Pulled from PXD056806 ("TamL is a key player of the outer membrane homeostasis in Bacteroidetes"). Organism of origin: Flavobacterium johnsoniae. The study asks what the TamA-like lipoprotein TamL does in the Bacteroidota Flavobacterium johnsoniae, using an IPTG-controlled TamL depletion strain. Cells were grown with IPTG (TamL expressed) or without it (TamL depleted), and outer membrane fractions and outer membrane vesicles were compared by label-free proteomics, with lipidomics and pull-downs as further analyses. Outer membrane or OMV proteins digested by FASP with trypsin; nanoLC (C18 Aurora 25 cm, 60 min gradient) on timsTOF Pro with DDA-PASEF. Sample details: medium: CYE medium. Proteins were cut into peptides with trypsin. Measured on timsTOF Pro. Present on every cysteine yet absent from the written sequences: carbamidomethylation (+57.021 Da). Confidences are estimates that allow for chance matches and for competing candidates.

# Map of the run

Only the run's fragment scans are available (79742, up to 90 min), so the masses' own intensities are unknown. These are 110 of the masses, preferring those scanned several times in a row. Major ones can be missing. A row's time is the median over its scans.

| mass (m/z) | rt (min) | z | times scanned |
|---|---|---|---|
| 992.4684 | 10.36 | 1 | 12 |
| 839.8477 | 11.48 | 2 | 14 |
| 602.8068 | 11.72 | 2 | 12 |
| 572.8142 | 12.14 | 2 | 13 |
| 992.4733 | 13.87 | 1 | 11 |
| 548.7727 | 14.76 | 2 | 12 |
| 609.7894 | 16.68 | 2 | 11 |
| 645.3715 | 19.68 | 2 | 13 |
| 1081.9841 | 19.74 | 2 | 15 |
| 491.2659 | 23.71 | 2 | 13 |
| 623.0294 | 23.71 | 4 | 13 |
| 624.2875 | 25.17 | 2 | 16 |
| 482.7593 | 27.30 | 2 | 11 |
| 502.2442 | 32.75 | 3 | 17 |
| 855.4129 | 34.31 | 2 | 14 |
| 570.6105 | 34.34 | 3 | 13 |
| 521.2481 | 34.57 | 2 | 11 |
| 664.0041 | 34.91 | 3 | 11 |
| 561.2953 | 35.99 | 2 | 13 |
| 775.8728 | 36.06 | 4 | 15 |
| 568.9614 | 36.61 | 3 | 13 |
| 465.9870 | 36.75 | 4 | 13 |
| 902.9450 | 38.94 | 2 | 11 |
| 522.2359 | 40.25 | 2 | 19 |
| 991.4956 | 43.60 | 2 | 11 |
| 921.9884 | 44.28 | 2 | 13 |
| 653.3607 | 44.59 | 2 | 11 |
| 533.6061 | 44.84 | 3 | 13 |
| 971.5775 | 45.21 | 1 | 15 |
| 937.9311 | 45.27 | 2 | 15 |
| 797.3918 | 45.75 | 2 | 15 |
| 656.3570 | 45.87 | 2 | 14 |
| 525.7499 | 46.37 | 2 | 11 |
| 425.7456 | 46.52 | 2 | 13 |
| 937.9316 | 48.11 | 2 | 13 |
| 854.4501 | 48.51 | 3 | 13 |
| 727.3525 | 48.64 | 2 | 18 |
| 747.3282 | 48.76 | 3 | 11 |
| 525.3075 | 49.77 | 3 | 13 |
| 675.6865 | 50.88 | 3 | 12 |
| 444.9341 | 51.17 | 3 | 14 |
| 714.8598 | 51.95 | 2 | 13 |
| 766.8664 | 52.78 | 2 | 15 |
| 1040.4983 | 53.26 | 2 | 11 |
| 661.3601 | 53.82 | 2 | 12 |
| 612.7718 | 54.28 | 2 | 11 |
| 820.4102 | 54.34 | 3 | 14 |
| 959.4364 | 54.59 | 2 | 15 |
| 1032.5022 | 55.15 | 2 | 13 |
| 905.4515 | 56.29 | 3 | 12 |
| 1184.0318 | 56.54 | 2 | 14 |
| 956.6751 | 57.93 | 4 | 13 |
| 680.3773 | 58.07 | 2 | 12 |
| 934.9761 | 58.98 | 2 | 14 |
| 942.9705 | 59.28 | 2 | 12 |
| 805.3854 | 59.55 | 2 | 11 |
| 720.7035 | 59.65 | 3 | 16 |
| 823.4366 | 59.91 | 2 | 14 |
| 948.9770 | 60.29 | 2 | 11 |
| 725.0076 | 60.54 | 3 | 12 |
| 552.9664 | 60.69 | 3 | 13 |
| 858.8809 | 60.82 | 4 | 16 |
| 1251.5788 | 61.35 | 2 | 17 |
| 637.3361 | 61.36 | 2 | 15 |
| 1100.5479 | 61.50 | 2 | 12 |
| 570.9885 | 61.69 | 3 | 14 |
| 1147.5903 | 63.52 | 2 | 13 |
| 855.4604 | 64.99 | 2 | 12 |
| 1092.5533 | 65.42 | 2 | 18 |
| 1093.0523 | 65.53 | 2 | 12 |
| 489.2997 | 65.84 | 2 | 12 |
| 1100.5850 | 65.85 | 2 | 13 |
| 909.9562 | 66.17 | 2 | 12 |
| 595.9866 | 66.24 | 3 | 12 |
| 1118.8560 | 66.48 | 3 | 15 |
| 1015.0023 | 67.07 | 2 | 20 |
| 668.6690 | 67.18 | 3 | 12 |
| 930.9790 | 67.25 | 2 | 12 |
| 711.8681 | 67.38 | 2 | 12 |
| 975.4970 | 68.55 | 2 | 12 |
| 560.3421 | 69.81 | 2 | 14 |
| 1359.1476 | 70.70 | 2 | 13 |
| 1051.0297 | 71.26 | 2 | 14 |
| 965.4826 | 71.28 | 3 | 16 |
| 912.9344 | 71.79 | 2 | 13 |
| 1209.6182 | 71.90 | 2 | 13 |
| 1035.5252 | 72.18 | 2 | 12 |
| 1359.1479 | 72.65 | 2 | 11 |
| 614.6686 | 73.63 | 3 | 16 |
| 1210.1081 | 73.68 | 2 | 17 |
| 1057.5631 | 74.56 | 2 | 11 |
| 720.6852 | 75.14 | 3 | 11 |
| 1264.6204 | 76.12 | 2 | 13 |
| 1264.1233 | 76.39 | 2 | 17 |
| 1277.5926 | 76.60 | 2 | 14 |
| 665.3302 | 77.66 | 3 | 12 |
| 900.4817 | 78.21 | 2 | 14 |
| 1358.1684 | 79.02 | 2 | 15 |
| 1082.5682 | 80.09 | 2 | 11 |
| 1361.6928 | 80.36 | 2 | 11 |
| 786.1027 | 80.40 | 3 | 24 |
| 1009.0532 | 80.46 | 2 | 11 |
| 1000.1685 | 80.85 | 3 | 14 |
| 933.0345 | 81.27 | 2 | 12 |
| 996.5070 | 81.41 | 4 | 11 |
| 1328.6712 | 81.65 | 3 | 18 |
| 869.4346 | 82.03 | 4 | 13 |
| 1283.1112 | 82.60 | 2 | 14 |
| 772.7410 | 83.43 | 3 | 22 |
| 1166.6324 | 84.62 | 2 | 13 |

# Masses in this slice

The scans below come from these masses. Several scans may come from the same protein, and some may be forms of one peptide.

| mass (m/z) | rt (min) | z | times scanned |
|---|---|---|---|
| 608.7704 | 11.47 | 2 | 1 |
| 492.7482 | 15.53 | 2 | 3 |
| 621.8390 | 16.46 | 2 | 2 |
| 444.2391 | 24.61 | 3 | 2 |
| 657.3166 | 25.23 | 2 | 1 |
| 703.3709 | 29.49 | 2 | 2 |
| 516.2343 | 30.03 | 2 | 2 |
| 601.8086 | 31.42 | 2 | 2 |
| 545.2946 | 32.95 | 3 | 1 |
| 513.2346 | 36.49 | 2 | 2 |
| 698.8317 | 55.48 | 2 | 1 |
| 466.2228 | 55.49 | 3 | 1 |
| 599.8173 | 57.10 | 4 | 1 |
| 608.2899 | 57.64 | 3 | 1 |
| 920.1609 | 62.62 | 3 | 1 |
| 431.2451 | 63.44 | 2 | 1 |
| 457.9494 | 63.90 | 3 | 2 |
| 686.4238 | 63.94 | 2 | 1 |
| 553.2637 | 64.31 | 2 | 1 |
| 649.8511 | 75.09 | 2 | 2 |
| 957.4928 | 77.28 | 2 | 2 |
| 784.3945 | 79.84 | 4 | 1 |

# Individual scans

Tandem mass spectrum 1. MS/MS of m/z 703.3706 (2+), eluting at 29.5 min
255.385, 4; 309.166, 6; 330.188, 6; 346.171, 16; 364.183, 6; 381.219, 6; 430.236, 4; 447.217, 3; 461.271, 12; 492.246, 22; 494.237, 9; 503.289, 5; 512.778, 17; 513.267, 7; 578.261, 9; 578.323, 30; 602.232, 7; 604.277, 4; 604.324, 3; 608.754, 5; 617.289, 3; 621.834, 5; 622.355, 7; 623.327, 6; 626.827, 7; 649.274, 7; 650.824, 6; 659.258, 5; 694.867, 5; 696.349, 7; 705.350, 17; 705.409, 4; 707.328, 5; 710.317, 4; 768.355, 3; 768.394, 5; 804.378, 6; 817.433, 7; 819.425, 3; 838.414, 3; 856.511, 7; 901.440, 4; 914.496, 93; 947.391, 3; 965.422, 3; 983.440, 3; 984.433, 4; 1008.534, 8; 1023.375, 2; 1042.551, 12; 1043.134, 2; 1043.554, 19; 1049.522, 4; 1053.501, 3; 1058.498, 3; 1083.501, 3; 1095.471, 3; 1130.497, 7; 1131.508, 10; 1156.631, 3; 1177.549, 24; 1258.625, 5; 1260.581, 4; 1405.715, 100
Assigned peaks:
- 461.27: y4
- 817.43: y7
- 914.50: y8
- 1042.55: y9
- 578.32: y10^2
- 621.83: y11^2
- 364.18: b3
- 492.25: b4
- 512.78: y9-H2O^2
- 513.27: y9-NH3^2
- 346.17: b3-H2O
- 694.87: precursor-NH3^2
Possible identities:
1) YSIQPNLEEGKK, confident

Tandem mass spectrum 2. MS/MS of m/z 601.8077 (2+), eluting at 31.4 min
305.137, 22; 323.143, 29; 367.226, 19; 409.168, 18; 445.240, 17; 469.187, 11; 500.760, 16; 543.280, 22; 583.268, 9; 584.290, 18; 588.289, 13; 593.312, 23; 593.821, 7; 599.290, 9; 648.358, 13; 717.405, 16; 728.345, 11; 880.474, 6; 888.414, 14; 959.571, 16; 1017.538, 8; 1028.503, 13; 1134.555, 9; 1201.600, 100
Assigned peaks:
- 717.41: y6
- 880.47: y7
- 1017.54: y8
- 323.14: b3
- 599.29: b5
- 1028.50: b9
- 500.76: y8-NH3^2
- 305.14: b3-H2O
- 469.19: b4-NH3
Possible identities:
1) ANHYLAQMVR, confident

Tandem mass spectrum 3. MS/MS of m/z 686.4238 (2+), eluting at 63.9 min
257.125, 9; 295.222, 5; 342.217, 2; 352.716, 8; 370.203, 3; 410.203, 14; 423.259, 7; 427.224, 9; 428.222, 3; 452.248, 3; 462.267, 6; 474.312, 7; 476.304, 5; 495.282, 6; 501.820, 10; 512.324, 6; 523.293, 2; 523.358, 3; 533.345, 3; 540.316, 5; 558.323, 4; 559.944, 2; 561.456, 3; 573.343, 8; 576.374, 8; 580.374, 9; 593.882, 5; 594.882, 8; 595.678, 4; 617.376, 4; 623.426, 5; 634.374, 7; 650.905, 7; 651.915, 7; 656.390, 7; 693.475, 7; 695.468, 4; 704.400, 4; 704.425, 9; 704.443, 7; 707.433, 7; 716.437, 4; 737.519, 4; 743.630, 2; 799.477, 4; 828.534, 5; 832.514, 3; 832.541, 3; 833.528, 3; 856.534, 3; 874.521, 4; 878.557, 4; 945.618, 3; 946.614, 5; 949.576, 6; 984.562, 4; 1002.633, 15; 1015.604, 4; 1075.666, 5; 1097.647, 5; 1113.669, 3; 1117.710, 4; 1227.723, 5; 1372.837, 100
Assigned peaks:
- 423.26: y3
- 704.44: y6
- 352.72: y6^2
- 832.54: y7
- 945.62: y8
- 1002.63: y9
- 501.82: y9^2
- 593.88: y11^2
- 650.91: y12^2
- 257.13: b3
- 370.20: b4
- 427.22: b5
- 540.32: b6
- 878.56: b9
- 949.58: b10
- 410.20: b5-NH3
- 523.29: b6-NH3
- 342.22: a4
Possible identities:
1) ANALGLKPLAYIK, confident

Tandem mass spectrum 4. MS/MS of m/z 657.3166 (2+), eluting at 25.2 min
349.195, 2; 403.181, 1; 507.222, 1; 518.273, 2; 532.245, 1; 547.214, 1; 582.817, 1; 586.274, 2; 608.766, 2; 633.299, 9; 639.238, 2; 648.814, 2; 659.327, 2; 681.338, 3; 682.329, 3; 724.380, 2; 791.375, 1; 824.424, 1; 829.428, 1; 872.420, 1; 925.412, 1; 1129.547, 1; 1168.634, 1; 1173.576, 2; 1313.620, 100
Assigned peaks:
- 681.34: y6
- 518.27: b4
- 633.30: b5
- 791.38: b7
- 648.81: precursor-NH3^2
- 1313.62: precursor
Possible identities:
1) RFDVDGTYNAR, fairly confident

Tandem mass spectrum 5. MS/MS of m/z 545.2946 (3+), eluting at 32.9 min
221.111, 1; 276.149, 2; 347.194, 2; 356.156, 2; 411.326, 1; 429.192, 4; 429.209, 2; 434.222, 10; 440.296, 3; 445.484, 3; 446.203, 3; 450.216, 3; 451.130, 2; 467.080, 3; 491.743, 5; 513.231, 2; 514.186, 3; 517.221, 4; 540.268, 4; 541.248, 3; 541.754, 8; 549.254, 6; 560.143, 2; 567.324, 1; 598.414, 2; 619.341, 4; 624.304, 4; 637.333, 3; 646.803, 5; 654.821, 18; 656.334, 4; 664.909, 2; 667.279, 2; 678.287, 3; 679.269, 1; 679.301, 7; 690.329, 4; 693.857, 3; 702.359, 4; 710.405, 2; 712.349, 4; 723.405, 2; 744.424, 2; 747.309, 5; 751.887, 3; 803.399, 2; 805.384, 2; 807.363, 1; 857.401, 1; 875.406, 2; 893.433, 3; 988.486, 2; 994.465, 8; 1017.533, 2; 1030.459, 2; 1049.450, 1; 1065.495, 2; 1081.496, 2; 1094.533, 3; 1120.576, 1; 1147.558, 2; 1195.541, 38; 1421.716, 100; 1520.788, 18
Assigned peaks:
- 347.19: y3
- 434.22: y4
- 549.25: y5
- 678.29: y6
- 893.43: y8
- 994.47: y9
- 1081.50: y10
- 541.25: y10^2
- 1195.54: y11
- 654.82: y12^2
- 1421.72: y13
- 1520.79: y14
- 875.41: y8-H2O
- 702.36: y13-H2O^2
- 751.89: y14-H2O^2
Possible identities:
1) LVLLNSTSKEDSAEK, confident

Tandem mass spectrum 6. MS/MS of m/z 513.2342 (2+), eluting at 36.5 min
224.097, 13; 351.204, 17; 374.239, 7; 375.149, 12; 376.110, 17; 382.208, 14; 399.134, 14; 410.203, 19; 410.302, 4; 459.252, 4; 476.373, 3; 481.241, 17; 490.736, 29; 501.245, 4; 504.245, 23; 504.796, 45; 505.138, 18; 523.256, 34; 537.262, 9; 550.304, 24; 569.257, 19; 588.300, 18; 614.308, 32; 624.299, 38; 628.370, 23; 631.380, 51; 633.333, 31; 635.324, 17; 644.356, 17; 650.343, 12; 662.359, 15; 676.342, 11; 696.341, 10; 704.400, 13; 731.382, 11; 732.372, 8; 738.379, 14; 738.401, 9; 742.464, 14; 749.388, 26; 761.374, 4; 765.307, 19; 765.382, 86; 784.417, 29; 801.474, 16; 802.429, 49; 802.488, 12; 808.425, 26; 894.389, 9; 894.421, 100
Assigned peaks:
- 537.26: y4
- 650.34: y5
- 765.38: y6
- 894.42: y7
- 633.33: y5-NH3
- 504.25: internal DIQF
Possible identities:
1) MEDIQFDK, confident
Probable second peptide in the scan: SKLESSVAITTM(ox)GAK/3 at m/z 513.61, with y5 523.26, y6 624.30, b8 802.43, y8 808.43

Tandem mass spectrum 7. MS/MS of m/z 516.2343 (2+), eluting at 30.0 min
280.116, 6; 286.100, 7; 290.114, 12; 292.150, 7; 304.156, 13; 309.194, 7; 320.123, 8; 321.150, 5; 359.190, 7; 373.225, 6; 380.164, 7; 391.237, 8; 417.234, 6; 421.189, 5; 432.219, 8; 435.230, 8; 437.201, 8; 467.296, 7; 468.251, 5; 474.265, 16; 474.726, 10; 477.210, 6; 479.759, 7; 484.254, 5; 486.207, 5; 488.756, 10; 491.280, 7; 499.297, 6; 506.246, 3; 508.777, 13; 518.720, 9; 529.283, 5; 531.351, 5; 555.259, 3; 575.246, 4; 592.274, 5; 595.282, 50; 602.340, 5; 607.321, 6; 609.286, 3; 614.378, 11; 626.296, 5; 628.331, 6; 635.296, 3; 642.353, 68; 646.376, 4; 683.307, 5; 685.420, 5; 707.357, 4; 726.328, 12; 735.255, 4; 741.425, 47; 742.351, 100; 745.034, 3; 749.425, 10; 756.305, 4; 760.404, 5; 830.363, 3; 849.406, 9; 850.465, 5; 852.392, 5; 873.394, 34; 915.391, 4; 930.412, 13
Assigned peaks:
- 304.16: y2
- 432.22: y3
- 595.28: y4
- 742.35: y5
- 873.39: y6
- 437.20: y6^2
- 930.41: y7
- 290.11: b3
Possible identities:
1) TGMFYQER, confident

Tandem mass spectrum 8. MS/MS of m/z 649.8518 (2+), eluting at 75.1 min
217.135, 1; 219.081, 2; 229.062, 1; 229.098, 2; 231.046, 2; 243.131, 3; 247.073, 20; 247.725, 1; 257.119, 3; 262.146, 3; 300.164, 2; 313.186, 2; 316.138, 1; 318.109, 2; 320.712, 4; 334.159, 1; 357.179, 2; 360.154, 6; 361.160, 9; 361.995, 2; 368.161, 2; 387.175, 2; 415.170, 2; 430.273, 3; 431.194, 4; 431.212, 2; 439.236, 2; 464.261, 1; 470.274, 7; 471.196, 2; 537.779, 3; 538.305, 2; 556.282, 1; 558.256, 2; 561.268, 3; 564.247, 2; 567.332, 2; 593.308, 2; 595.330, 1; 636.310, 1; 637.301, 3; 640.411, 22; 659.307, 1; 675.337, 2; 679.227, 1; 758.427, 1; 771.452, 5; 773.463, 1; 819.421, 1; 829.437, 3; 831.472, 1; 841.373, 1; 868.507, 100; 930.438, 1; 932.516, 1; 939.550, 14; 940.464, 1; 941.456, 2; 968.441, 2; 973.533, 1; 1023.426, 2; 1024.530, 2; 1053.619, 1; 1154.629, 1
Assigned peaks:
- 430.27: y4
- 640.41: y6
- 320.71: y6^2
- 771.45: y7
- 868.51: y8
- 939.55: y9
- 470.27: y9^2
- 247.07: b2
- 360.15: b3
- 431.19: b4
- 229.06: b2-H2O
- 219.08: a2
- 229.10: internal PM
- 439.24: internal PMPI
- 538.31: internal PMPIV
Possible identities:
1) DMLAPMPIVGVR, confident

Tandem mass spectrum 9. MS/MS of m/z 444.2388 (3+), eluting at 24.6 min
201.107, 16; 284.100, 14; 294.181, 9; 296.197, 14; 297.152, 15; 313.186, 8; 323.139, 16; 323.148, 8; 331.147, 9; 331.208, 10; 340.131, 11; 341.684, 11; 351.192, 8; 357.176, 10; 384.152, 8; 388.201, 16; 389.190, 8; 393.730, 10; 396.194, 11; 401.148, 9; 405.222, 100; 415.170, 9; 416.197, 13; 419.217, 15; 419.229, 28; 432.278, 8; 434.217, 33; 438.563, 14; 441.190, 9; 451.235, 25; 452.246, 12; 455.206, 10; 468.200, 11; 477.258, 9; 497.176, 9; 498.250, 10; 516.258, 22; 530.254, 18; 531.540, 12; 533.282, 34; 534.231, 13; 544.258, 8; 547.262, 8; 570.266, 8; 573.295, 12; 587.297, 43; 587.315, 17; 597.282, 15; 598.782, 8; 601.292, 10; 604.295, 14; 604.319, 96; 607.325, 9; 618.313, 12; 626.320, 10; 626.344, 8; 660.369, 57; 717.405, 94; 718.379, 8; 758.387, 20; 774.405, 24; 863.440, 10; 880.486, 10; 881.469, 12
Against scan 2, the neutral mass is about 128.09 Da heavier. Shared peaks include scan 2's y6 and y7. Moved by the same mass: that scan's b3 to 451.24 (b4 here).
Assigned peaks:
- 405.22: y3
- 533.28: y4
- 604.32: y5
- 717.41: y6
- 880.49: y7
- 451.24: b4
- 388.20: y3-NH3
- 516.26: y4-NH3
- 587.30: y5-NH3
- 863.44: y7-NH3
- 297.15: b3-NH3
- 434.22: b4-NH3
- 597.28: b5-NH3
- 438.56: precursor-NH3^3
- 313.19: internal LAQ
- 415.17: internal NHY
Possible identities:
1) KANHYLAQMVR, confident

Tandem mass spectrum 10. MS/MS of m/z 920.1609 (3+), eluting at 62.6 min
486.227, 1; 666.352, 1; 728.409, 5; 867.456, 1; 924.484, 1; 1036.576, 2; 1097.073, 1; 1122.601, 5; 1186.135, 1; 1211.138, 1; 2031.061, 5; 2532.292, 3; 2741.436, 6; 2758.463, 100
Assigned peaks:
- 728.41: y8
- 1122.60: y12
- 867.46: y19^2
- 2532.29: y26
- 2031.06: b20
- 666.35: b6-NH3
- 2758.46: precursor
Possible identities:
1) ILNLDNDKVNVNGGAVSLGHPLGASGAR, tentative

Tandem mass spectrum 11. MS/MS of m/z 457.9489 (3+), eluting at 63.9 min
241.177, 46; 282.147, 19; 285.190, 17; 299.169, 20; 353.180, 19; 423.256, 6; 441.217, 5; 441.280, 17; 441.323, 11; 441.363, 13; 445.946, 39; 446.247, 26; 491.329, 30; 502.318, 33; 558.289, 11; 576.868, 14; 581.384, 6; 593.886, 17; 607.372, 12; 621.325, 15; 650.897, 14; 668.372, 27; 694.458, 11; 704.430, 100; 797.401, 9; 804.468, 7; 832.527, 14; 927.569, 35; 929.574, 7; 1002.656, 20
Same neutral mass as scan 3, in a different charge state and at about the same time. Recurring here: scan 3's y3, y6, y7, y11^2 and y12^2.
Assigned peaks:
- 423.26: y3
- 607.37: y5
- 704.43: y6
- 832.53: y7
- 593.89: y11^2
- 650.90: y12^2
- 353.18: b4-NH3
- 299.17: internal NAL
Possible identities:
1) ANALGLKPLAYIK, confident

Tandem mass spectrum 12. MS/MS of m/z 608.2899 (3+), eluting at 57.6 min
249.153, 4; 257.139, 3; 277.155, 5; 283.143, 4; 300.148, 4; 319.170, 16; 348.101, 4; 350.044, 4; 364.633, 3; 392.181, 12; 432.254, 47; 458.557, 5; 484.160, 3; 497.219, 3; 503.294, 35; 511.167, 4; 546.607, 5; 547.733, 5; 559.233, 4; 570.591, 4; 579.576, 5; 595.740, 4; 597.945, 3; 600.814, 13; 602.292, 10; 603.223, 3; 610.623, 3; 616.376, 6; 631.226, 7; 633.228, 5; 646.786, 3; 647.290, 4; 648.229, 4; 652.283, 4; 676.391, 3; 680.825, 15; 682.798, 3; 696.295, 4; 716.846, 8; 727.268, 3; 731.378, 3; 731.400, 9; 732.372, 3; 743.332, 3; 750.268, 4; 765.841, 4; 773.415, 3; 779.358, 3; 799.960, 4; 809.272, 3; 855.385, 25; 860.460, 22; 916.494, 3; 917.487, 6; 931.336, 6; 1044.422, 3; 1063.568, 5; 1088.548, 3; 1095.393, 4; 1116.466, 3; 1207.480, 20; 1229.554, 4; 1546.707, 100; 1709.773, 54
Assigned peaks:
- 319.17: y3
- 432.25: y4
- 503.29: y5
- 616.38: y6
- 731.40: y7
- 916.49: y10
- 1063.57: y11
- 600.81: y12^2
- 680.83: y13^2
- 1546.71: y15
- 1709.77: y16
- 855.39: y16^2
- 570.59: y16^3
- 277.16: b2
- 392.18: b3
- 1207.48: b11
- 696.30: b13^2
- 602.29: precursor-H2O^3
- 484.16: internal DACH
Possible identities:
1) LYDACHFGGADLAIGSR, confident

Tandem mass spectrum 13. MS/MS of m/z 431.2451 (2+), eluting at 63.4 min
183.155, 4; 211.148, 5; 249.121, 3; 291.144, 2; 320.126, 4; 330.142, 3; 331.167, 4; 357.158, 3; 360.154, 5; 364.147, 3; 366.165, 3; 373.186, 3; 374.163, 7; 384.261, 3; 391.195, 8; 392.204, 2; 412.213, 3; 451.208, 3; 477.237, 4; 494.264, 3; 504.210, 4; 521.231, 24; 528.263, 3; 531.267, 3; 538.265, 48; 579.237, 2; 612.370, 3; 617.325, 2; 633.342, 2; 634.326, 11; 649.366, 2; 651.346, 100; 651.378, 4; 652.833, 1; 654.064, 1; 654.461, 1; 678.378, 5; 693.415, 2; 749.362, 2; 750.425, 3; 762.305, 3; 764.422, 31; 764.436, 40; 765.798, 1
Assigned peaks:
- 391.20: y3
- 538.27: y4
- 651.35: y5
- 764.44: y6
- 211.15: b2
- 373.19: y3-H2O
- 633.34: y5-H2O
- 634.33: y5-NH3
- 477.24: internal IFTD
Possible identities:
1) PIIFTDR, fairly confident

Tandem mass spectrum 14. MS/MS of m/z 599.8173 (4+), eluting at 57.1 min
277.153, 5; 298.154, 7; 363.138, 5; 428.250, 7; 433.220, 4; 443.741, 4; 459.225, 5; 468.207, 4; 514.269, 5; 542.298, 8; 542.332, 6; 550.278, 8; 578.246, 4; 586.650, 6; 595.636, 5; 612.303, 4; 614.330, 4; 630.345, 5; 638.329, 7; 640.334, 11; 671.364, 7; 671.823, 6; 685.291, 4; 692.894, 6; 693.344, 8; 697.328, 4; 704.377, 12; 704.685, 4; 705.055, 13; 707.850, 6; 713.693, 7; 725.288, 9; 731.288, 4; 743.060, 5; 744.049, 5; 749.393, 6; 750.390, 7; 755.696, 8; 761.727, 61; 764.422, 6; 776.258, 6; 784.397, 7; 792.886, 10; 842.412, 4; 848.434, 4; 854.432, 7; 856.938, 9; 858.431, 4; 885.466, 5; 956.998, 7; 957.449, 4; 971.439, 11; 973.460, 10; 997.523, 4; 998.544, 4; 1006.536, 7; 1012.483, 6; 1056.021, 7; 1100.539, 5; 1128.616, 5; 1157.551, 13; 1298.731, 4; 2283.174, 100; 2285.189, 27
Assigned peaks:
- 640.33: y5
- 971.44: y8
- 550.28: y9^2
- 792.89: y13^2
- 856.94: y14^2
- 957.00: y16^2
- 638.33: y16^3
- 1006.54: y17^2
- 671.36: y17^3
- 704.38: y18^3
- 2283.17: y20
- 761.73: y20^3
- 998.54: b10
- 848.43: y14-NH3^2
- 997.52: y17-H2O^2
- 428.25: internal LKGE
Possible identities:
1) IGDVVSLKGEIWKTDDENHIK, confident

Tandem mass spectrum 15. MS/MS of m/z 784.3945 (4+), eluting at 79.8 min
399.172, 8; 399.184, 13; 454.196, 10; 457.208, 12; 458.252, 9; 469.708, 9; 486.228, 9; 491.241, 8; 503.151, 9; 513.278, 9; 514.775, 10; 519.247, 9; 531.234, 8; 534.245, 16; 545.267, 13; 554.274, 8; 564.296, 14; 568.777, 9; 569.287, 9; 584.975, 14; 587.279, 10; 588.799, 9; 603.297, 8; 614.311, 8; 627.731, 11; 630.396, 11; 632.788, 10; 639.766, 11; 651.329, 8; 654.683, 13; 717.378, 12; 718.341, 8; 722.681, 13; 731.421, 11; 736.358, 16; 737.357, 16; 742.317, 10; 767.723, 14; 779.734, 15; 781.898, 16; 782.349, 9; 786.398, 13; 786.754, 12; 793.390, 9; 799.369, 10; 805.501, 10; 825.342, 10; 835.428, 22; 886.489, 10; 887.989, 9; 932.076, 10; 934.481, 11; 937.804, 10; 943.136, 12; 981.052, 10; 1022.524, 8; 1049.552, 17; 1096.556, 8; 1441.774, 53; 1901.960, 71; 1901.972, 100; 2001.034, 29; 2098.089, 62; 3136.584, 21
Assigned peaks:
- 630.40: y5
- 513.28: y8^2
- 1441.77: y12
- 1901.96: y16
- 2001.03: y17
- 2098.09: y18
- 1049.55: y18^2
- 736.36: b6
- 835.43: b7
- 519.25: b9^2
- 718.34: b6-H2O
Possible identities:
1) TDKDYLVSDPVMETVTTLTHEELDKVR, fairly confident

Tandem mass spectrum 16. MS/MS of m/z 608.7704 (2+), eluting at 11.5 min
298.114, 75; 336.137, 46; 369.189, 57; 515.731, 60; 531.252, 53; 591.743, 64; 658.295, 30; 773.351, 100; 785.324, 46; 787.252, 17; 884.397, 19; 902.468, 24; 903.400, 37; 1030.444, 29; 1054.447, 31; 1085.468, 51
Assigned peaks:
- 531.25: y5
- 773.35: y7
- 1030.44: y9
- 515.73: y9^2
- 884.40: y8-H2O
- 298.11: b2-NH3
Possible identities:
1) WQENQDPSGR, fairly confident

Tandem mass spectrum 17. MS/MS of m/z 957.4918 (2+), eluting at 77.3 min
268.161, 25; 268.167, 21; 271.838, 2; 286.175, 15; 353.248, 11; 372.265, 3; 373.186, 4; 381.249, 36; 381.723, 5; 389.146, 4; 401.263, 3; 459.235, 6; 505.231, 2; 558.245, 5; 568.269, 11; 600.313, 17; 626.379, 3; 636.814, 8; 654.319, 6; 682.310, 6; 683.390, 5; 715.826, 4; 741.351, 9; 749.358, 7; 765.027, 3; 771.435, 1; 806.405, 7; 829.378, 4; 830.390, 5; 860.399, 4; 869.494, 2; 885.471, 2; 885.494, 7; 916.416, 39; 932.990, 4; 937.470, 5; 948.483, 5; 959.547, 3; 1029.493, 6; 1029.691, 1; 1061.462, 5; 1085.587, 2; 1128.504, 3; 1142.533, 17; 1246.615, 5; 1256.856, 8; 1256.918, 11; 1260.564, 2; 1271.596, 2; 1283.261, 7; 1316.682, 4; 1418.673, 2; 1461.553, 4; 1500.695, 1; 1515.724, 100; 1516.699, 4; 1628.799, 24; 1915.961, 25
Assigned peaks:
- 568.27: y4
- 682.31: y5
- 829.38: y6
- 916.42: y7
- 1029.49: y8
- 1271.60: y10
- 1418.67: y11
- 1515.72: y12
- 1628.80: y13
- 286.18: b3
- 771.44: b7
- 1085.59: b10
- 749.36: y12-H2O^2
- 268.17: b3-H2O
- 381.25: b4-H2O
- 948.48: precursor-H2O^2
- 373.19: internal PFQ
- 600.31: internal PFQNI
Possible identities:
1) AITIPFQNISFNYTER, confident

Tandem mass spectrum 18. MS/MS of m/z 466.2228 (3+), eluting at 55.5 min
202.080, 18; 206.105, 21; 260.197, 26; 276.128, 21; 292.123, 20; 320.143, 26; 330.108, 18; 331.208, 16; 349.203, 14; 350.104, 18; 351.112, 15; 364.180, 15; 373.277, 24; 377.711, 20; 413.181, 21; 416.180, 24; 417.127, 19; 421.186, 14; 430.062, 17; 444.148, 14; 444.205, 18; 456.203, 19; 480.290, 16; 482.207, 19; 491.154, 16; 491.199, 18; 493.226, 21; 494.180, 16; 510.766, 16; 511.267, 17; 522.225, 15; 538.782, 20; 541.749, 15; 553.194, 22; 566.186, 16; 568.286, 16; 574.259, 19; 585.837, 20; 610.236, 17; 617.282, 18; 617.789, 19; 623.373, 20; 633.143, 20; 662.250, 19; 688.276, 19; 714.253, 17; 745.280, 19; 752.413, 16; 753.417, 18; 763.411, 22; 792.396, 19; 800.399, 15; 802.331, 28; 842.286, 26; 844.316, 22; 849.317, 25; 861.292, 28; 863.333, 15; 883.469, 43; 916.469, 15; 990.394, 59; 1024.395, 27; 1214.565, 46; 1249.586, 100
Assigned peaks:
- 260.20: y2
- 373.28: y3
- 623.37: y5
- 752.41: y6
- 883.47: y7
- 510.77: y8^2
- 1249.59: y10
- 1024.40: b8
- 511.27: y8^2 M+1
Possible identities:
1) FDNHMESYLLK, confident

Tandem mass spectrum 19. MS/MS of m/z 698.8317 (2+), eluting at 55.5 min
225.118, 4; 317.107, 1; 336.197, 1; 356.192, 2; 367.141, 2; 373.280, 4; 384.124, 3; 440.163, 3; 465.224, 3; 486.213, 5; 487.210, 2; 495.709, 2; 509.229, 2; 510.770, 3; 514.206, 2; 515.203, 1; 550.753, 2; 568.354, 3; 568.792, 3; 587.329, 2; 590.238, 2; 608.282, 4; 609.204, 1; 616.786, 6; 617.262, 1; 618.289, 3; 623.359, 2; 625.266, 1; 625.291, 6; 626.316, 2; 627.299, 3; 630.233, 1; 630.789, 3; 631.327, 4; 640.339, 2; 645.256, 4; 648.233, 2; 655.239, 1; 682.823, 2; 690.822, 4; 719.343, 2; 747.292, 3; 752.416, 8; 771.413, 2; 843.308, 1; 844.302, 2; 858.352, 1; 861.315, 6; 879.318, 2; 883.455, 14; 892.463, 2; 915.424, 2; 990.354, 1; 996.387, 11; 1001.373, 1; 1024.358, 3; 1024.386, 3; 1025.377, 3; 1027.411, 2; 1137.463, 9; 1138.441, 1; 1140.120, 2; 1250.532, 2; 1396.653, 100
Same neutral mass as scan 18, in a different charge state and at about the same time. Shared peaks include that scan's b8, y3, y6, y7 and y8^2.
Assigned peaks:
- 373.28: y3
- 752.42: y6
- 883.46: y7
- 510.77: y8^2
- 625.29: y10^2
- 514.21: b4
- 645.26: b5
- 861.32: b7
- 1024.39: b8
- 1137.46: b9
- 1250.53: b10
- 843.31: b7-H2O
- 844.30: b7-NH3
- 616.79: b10-H2O^2
- 617.26: b10-NH3^2
- 996.39: a8
- 1396.65: precursor
Possible identities:
1) FDNHMESYLLK, confident

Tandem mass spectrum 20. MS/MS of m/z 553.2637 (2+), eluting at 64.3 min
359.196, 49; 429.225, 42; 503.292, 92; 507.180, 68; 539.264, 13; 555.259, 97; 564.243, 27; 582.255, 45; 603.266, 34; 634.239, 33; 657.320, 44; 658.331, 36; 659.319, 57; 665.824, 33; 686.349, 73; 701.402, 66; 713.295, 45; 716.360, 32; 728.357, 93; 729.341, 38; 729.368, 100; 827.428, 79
Assigned peaks:
- 657.32: y5
- 728.36: y6
- 827.43: y7
Possible identities:
1) DYVAFFSEK, fairly confident

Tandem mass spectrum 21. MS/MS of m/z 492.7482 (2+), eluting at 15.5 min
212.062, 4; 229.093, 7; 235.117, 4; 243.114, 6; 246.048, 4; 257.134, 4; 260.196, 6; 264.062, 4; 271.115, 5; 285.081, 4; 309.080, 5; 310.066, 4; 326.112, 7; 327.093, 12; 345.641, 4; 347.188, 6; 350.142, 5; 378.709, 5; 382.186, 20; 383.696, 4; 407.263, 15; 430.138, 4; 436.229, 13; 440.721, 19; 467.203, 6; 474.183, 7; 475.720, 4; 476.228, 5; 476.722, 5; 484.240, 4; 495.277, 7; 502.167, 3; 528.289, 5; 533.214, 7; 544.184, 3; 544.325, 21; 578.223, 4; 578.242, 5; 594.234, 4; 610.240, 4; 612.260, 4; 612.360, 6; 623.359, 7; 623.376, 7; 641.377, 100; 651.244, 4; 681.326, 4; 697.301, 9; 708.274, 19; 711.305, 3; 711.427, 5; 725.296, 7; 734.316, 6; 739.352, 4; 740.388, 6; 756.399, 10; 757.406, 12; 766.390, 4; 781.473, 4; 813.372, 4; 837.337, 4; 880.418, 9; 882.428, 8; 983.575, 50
Assigned peaks:
- 260.20: y2
- 407.26: y3
- 544.33: y4
- 641.38: y5
- 756.40: y6
- 378.71: y6^2
- 229.09: b2
- 578.22: b5
- 725.30: b6
- 326.11: b3-H2O
- 327.09: b3-NH3
- 708.27: b6-NH3
- 697.30: a6
- 484.24: precursor-NH3^2
- 350.14: internal DPH
- 382.19: internal PHF
Possible identities:
1) NNDPHFIK, confident

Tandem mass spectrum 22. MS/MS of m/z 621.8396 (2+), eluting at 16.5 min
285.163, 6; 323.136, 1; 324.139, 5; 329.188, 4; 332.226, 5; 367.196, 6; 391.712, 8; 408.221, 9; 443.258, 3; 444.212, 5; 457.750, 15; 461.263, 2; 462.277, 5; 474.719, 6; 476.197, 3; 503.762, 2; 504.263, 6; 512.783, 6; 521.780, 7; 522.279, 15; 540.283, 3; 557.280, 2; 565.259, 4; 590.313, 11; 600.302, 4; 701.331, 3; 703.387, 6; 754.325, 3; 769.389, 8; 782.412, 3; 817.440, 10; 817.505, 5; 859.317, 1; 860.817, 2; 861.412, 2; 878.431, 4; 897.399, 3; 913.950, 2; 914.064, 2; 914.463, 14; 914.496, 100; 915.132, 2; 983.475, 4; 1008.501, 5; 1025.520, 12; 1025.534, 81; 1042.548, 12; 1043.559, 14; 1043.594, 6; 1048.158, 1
Against scan 1, this peptide measures about 163.06 Da lighter. The peaks in common include that scan's y4, y7, y8 and y9. Moved by the same mass: that scan's b4 to 329.19 (b3 here).
Assigned peaks:
- 332.23: y3
- 461.26: y4
- 590.31: y5
- 703.39: y6
- 817.44: y7
- 914.50: y8
- 457.75: y8^2
- 1042.55: y9
- 521.78: y9^2
- 329.19: b3
- 540.28: b5
- 782.41: b7
- 443.26: y4-H2O
- 1025.52: y9-NH3
- 512.78: y9-H2O^2
- 408.22: b4-H2O
- 444.21: internal EEGK
- 1043.56: y9 M+1
Possible identities:
1) SIQPNLEEGKK, confident

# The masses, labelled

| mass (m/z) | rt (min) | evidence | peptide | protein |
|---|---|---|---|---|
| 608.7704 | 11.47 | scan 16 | WQENQDPSGR | asparagine synthase (glutamine-hydrolyzing) (A0A1M5PR54) |
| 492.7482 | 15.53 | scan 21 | NNDPHFIK | Lipoprotein (A0A1M5VLB3) |
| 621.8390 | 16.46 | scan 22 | SIQPNLEEGKK | Hypothetical lipoprotein (A5FJC3) |
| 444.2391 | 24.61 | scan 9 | KANHYLAQMVR | Butirosin biosynthesis protein H, N-terminal (A0A1M6PZD4) |
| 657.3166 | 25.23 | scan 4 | RFDVDGTYNAR | GAF domain-containing protein (A0A1M5JFY3) |
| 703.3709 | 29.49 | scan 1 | YSIQPNLEEGKK | Hypothetical lipoprotein (A5FJC3) |
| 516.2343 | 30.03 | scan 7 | TGMFYQER | GAF domain-containing protein (A0A1M5JFY3) |
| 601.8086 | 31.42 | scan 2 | ANHYLAQMVR | Butirosin biosynthesis protein H, N-terminal (A0A1M6PZD4) |
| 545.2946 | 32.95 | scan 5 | LVLLNSTSKEDSAEK | Peptidase family S33 (A5FM35) |
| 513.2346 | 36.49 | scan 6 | MEDIQFDK | Hypothetical lipoprotein (A5FJC3) |
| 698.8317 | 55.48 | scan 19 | FDNHMESYLLK | GAF domain-containing protein (A0A1M5JFY3) |
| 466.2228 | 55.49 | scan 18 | FDNHMESYLLK | GAF domain-containing protein (A0A1M5JFY3) |
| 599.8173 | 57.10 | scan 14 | IGDVVSLKGEIWKTDDENHIK | DUF3221 domain-containing protein (A0A1M5TA85) |
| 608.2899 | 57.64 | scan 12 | LYDACHFGGADLAIGSR | Dolichol-phosphate mannosyltransferase (A0A1M5TCZ8) |
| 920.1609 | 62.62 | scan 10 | ILNLDNDKVNVNGGAVSLGHPLGASGAR (uncertain) | acetyl-CoA C-acetyltransferase (A5FB08), if the peptide is right |
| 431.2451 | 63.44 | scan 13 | PIIFTDR | Dolichol-phosphate mannosyltransferase (A0A1M5TCZ8) |
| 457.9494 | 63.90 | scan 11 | ANALGLKPLAYIK | acetyl-CoA C-acetyltransferase (A5FB08) |
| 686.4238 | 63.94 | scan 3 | ANALGLKPLAYIK | acetyl-CoA C-acetyltransferase (A5FB08) |
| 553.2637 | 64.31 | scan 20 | DYVAFFSEK | Peptidase family S33 (A5FM35) |
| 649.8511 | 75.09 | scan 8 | DMLAPMPIVGVR | Butirosin biosynthesis protein H, N-terminal (A0A1M6PZD4) |
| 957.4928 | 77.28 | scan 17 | AITIPFQNISFNYTER | GAF domain-containing protein (A0A1M5JFY3) |
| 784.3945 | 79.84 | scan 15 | TDKDYLVSDPVMETVTTLTHEELDKVR | Butirosin biosynthesis protein H, N-terminal (A0A1M6PZD4) |

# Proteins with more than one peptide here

- Scans 1, 6 and 22: 3 peptides of Hypothetical lipoprotein (Fjoh_1666, A5FJC3). These scans cover residues 403-414 and 435-442 of its 468 residues.
- Scans 2, 8, 9 and 15: 4 peptides of Butirosin biosynthesis protein H, N-terminal (SAMN05444388_101851, A0A1M6PZD4). These scans cover residues 134-160, 198-209 and 229-239 of its 332 residues.
- Scans 4, 7, 17, 18 and 19: 4 peptides of GAF domain-containing protein (SAMN05444388_102503, A0A1M5JFY3). These scans cover residues 88-103, 284-294, 559-566 and 680-690 of its 789 residues.
- Scans 5 and 20: 2 peptides of Peptidase family S33 (Fjoh_0693, A5FM35). These scans cover residues 37-45 and 113-127 of its 258 residues.
- Scans 12 and 13: 2 peptides of Dolichol-phosphate mannosyltransferase (SAMN05444388_11176, A0A1M5TCZ8). These scans cover residues 106-122 and 204-210 of its 241 residues.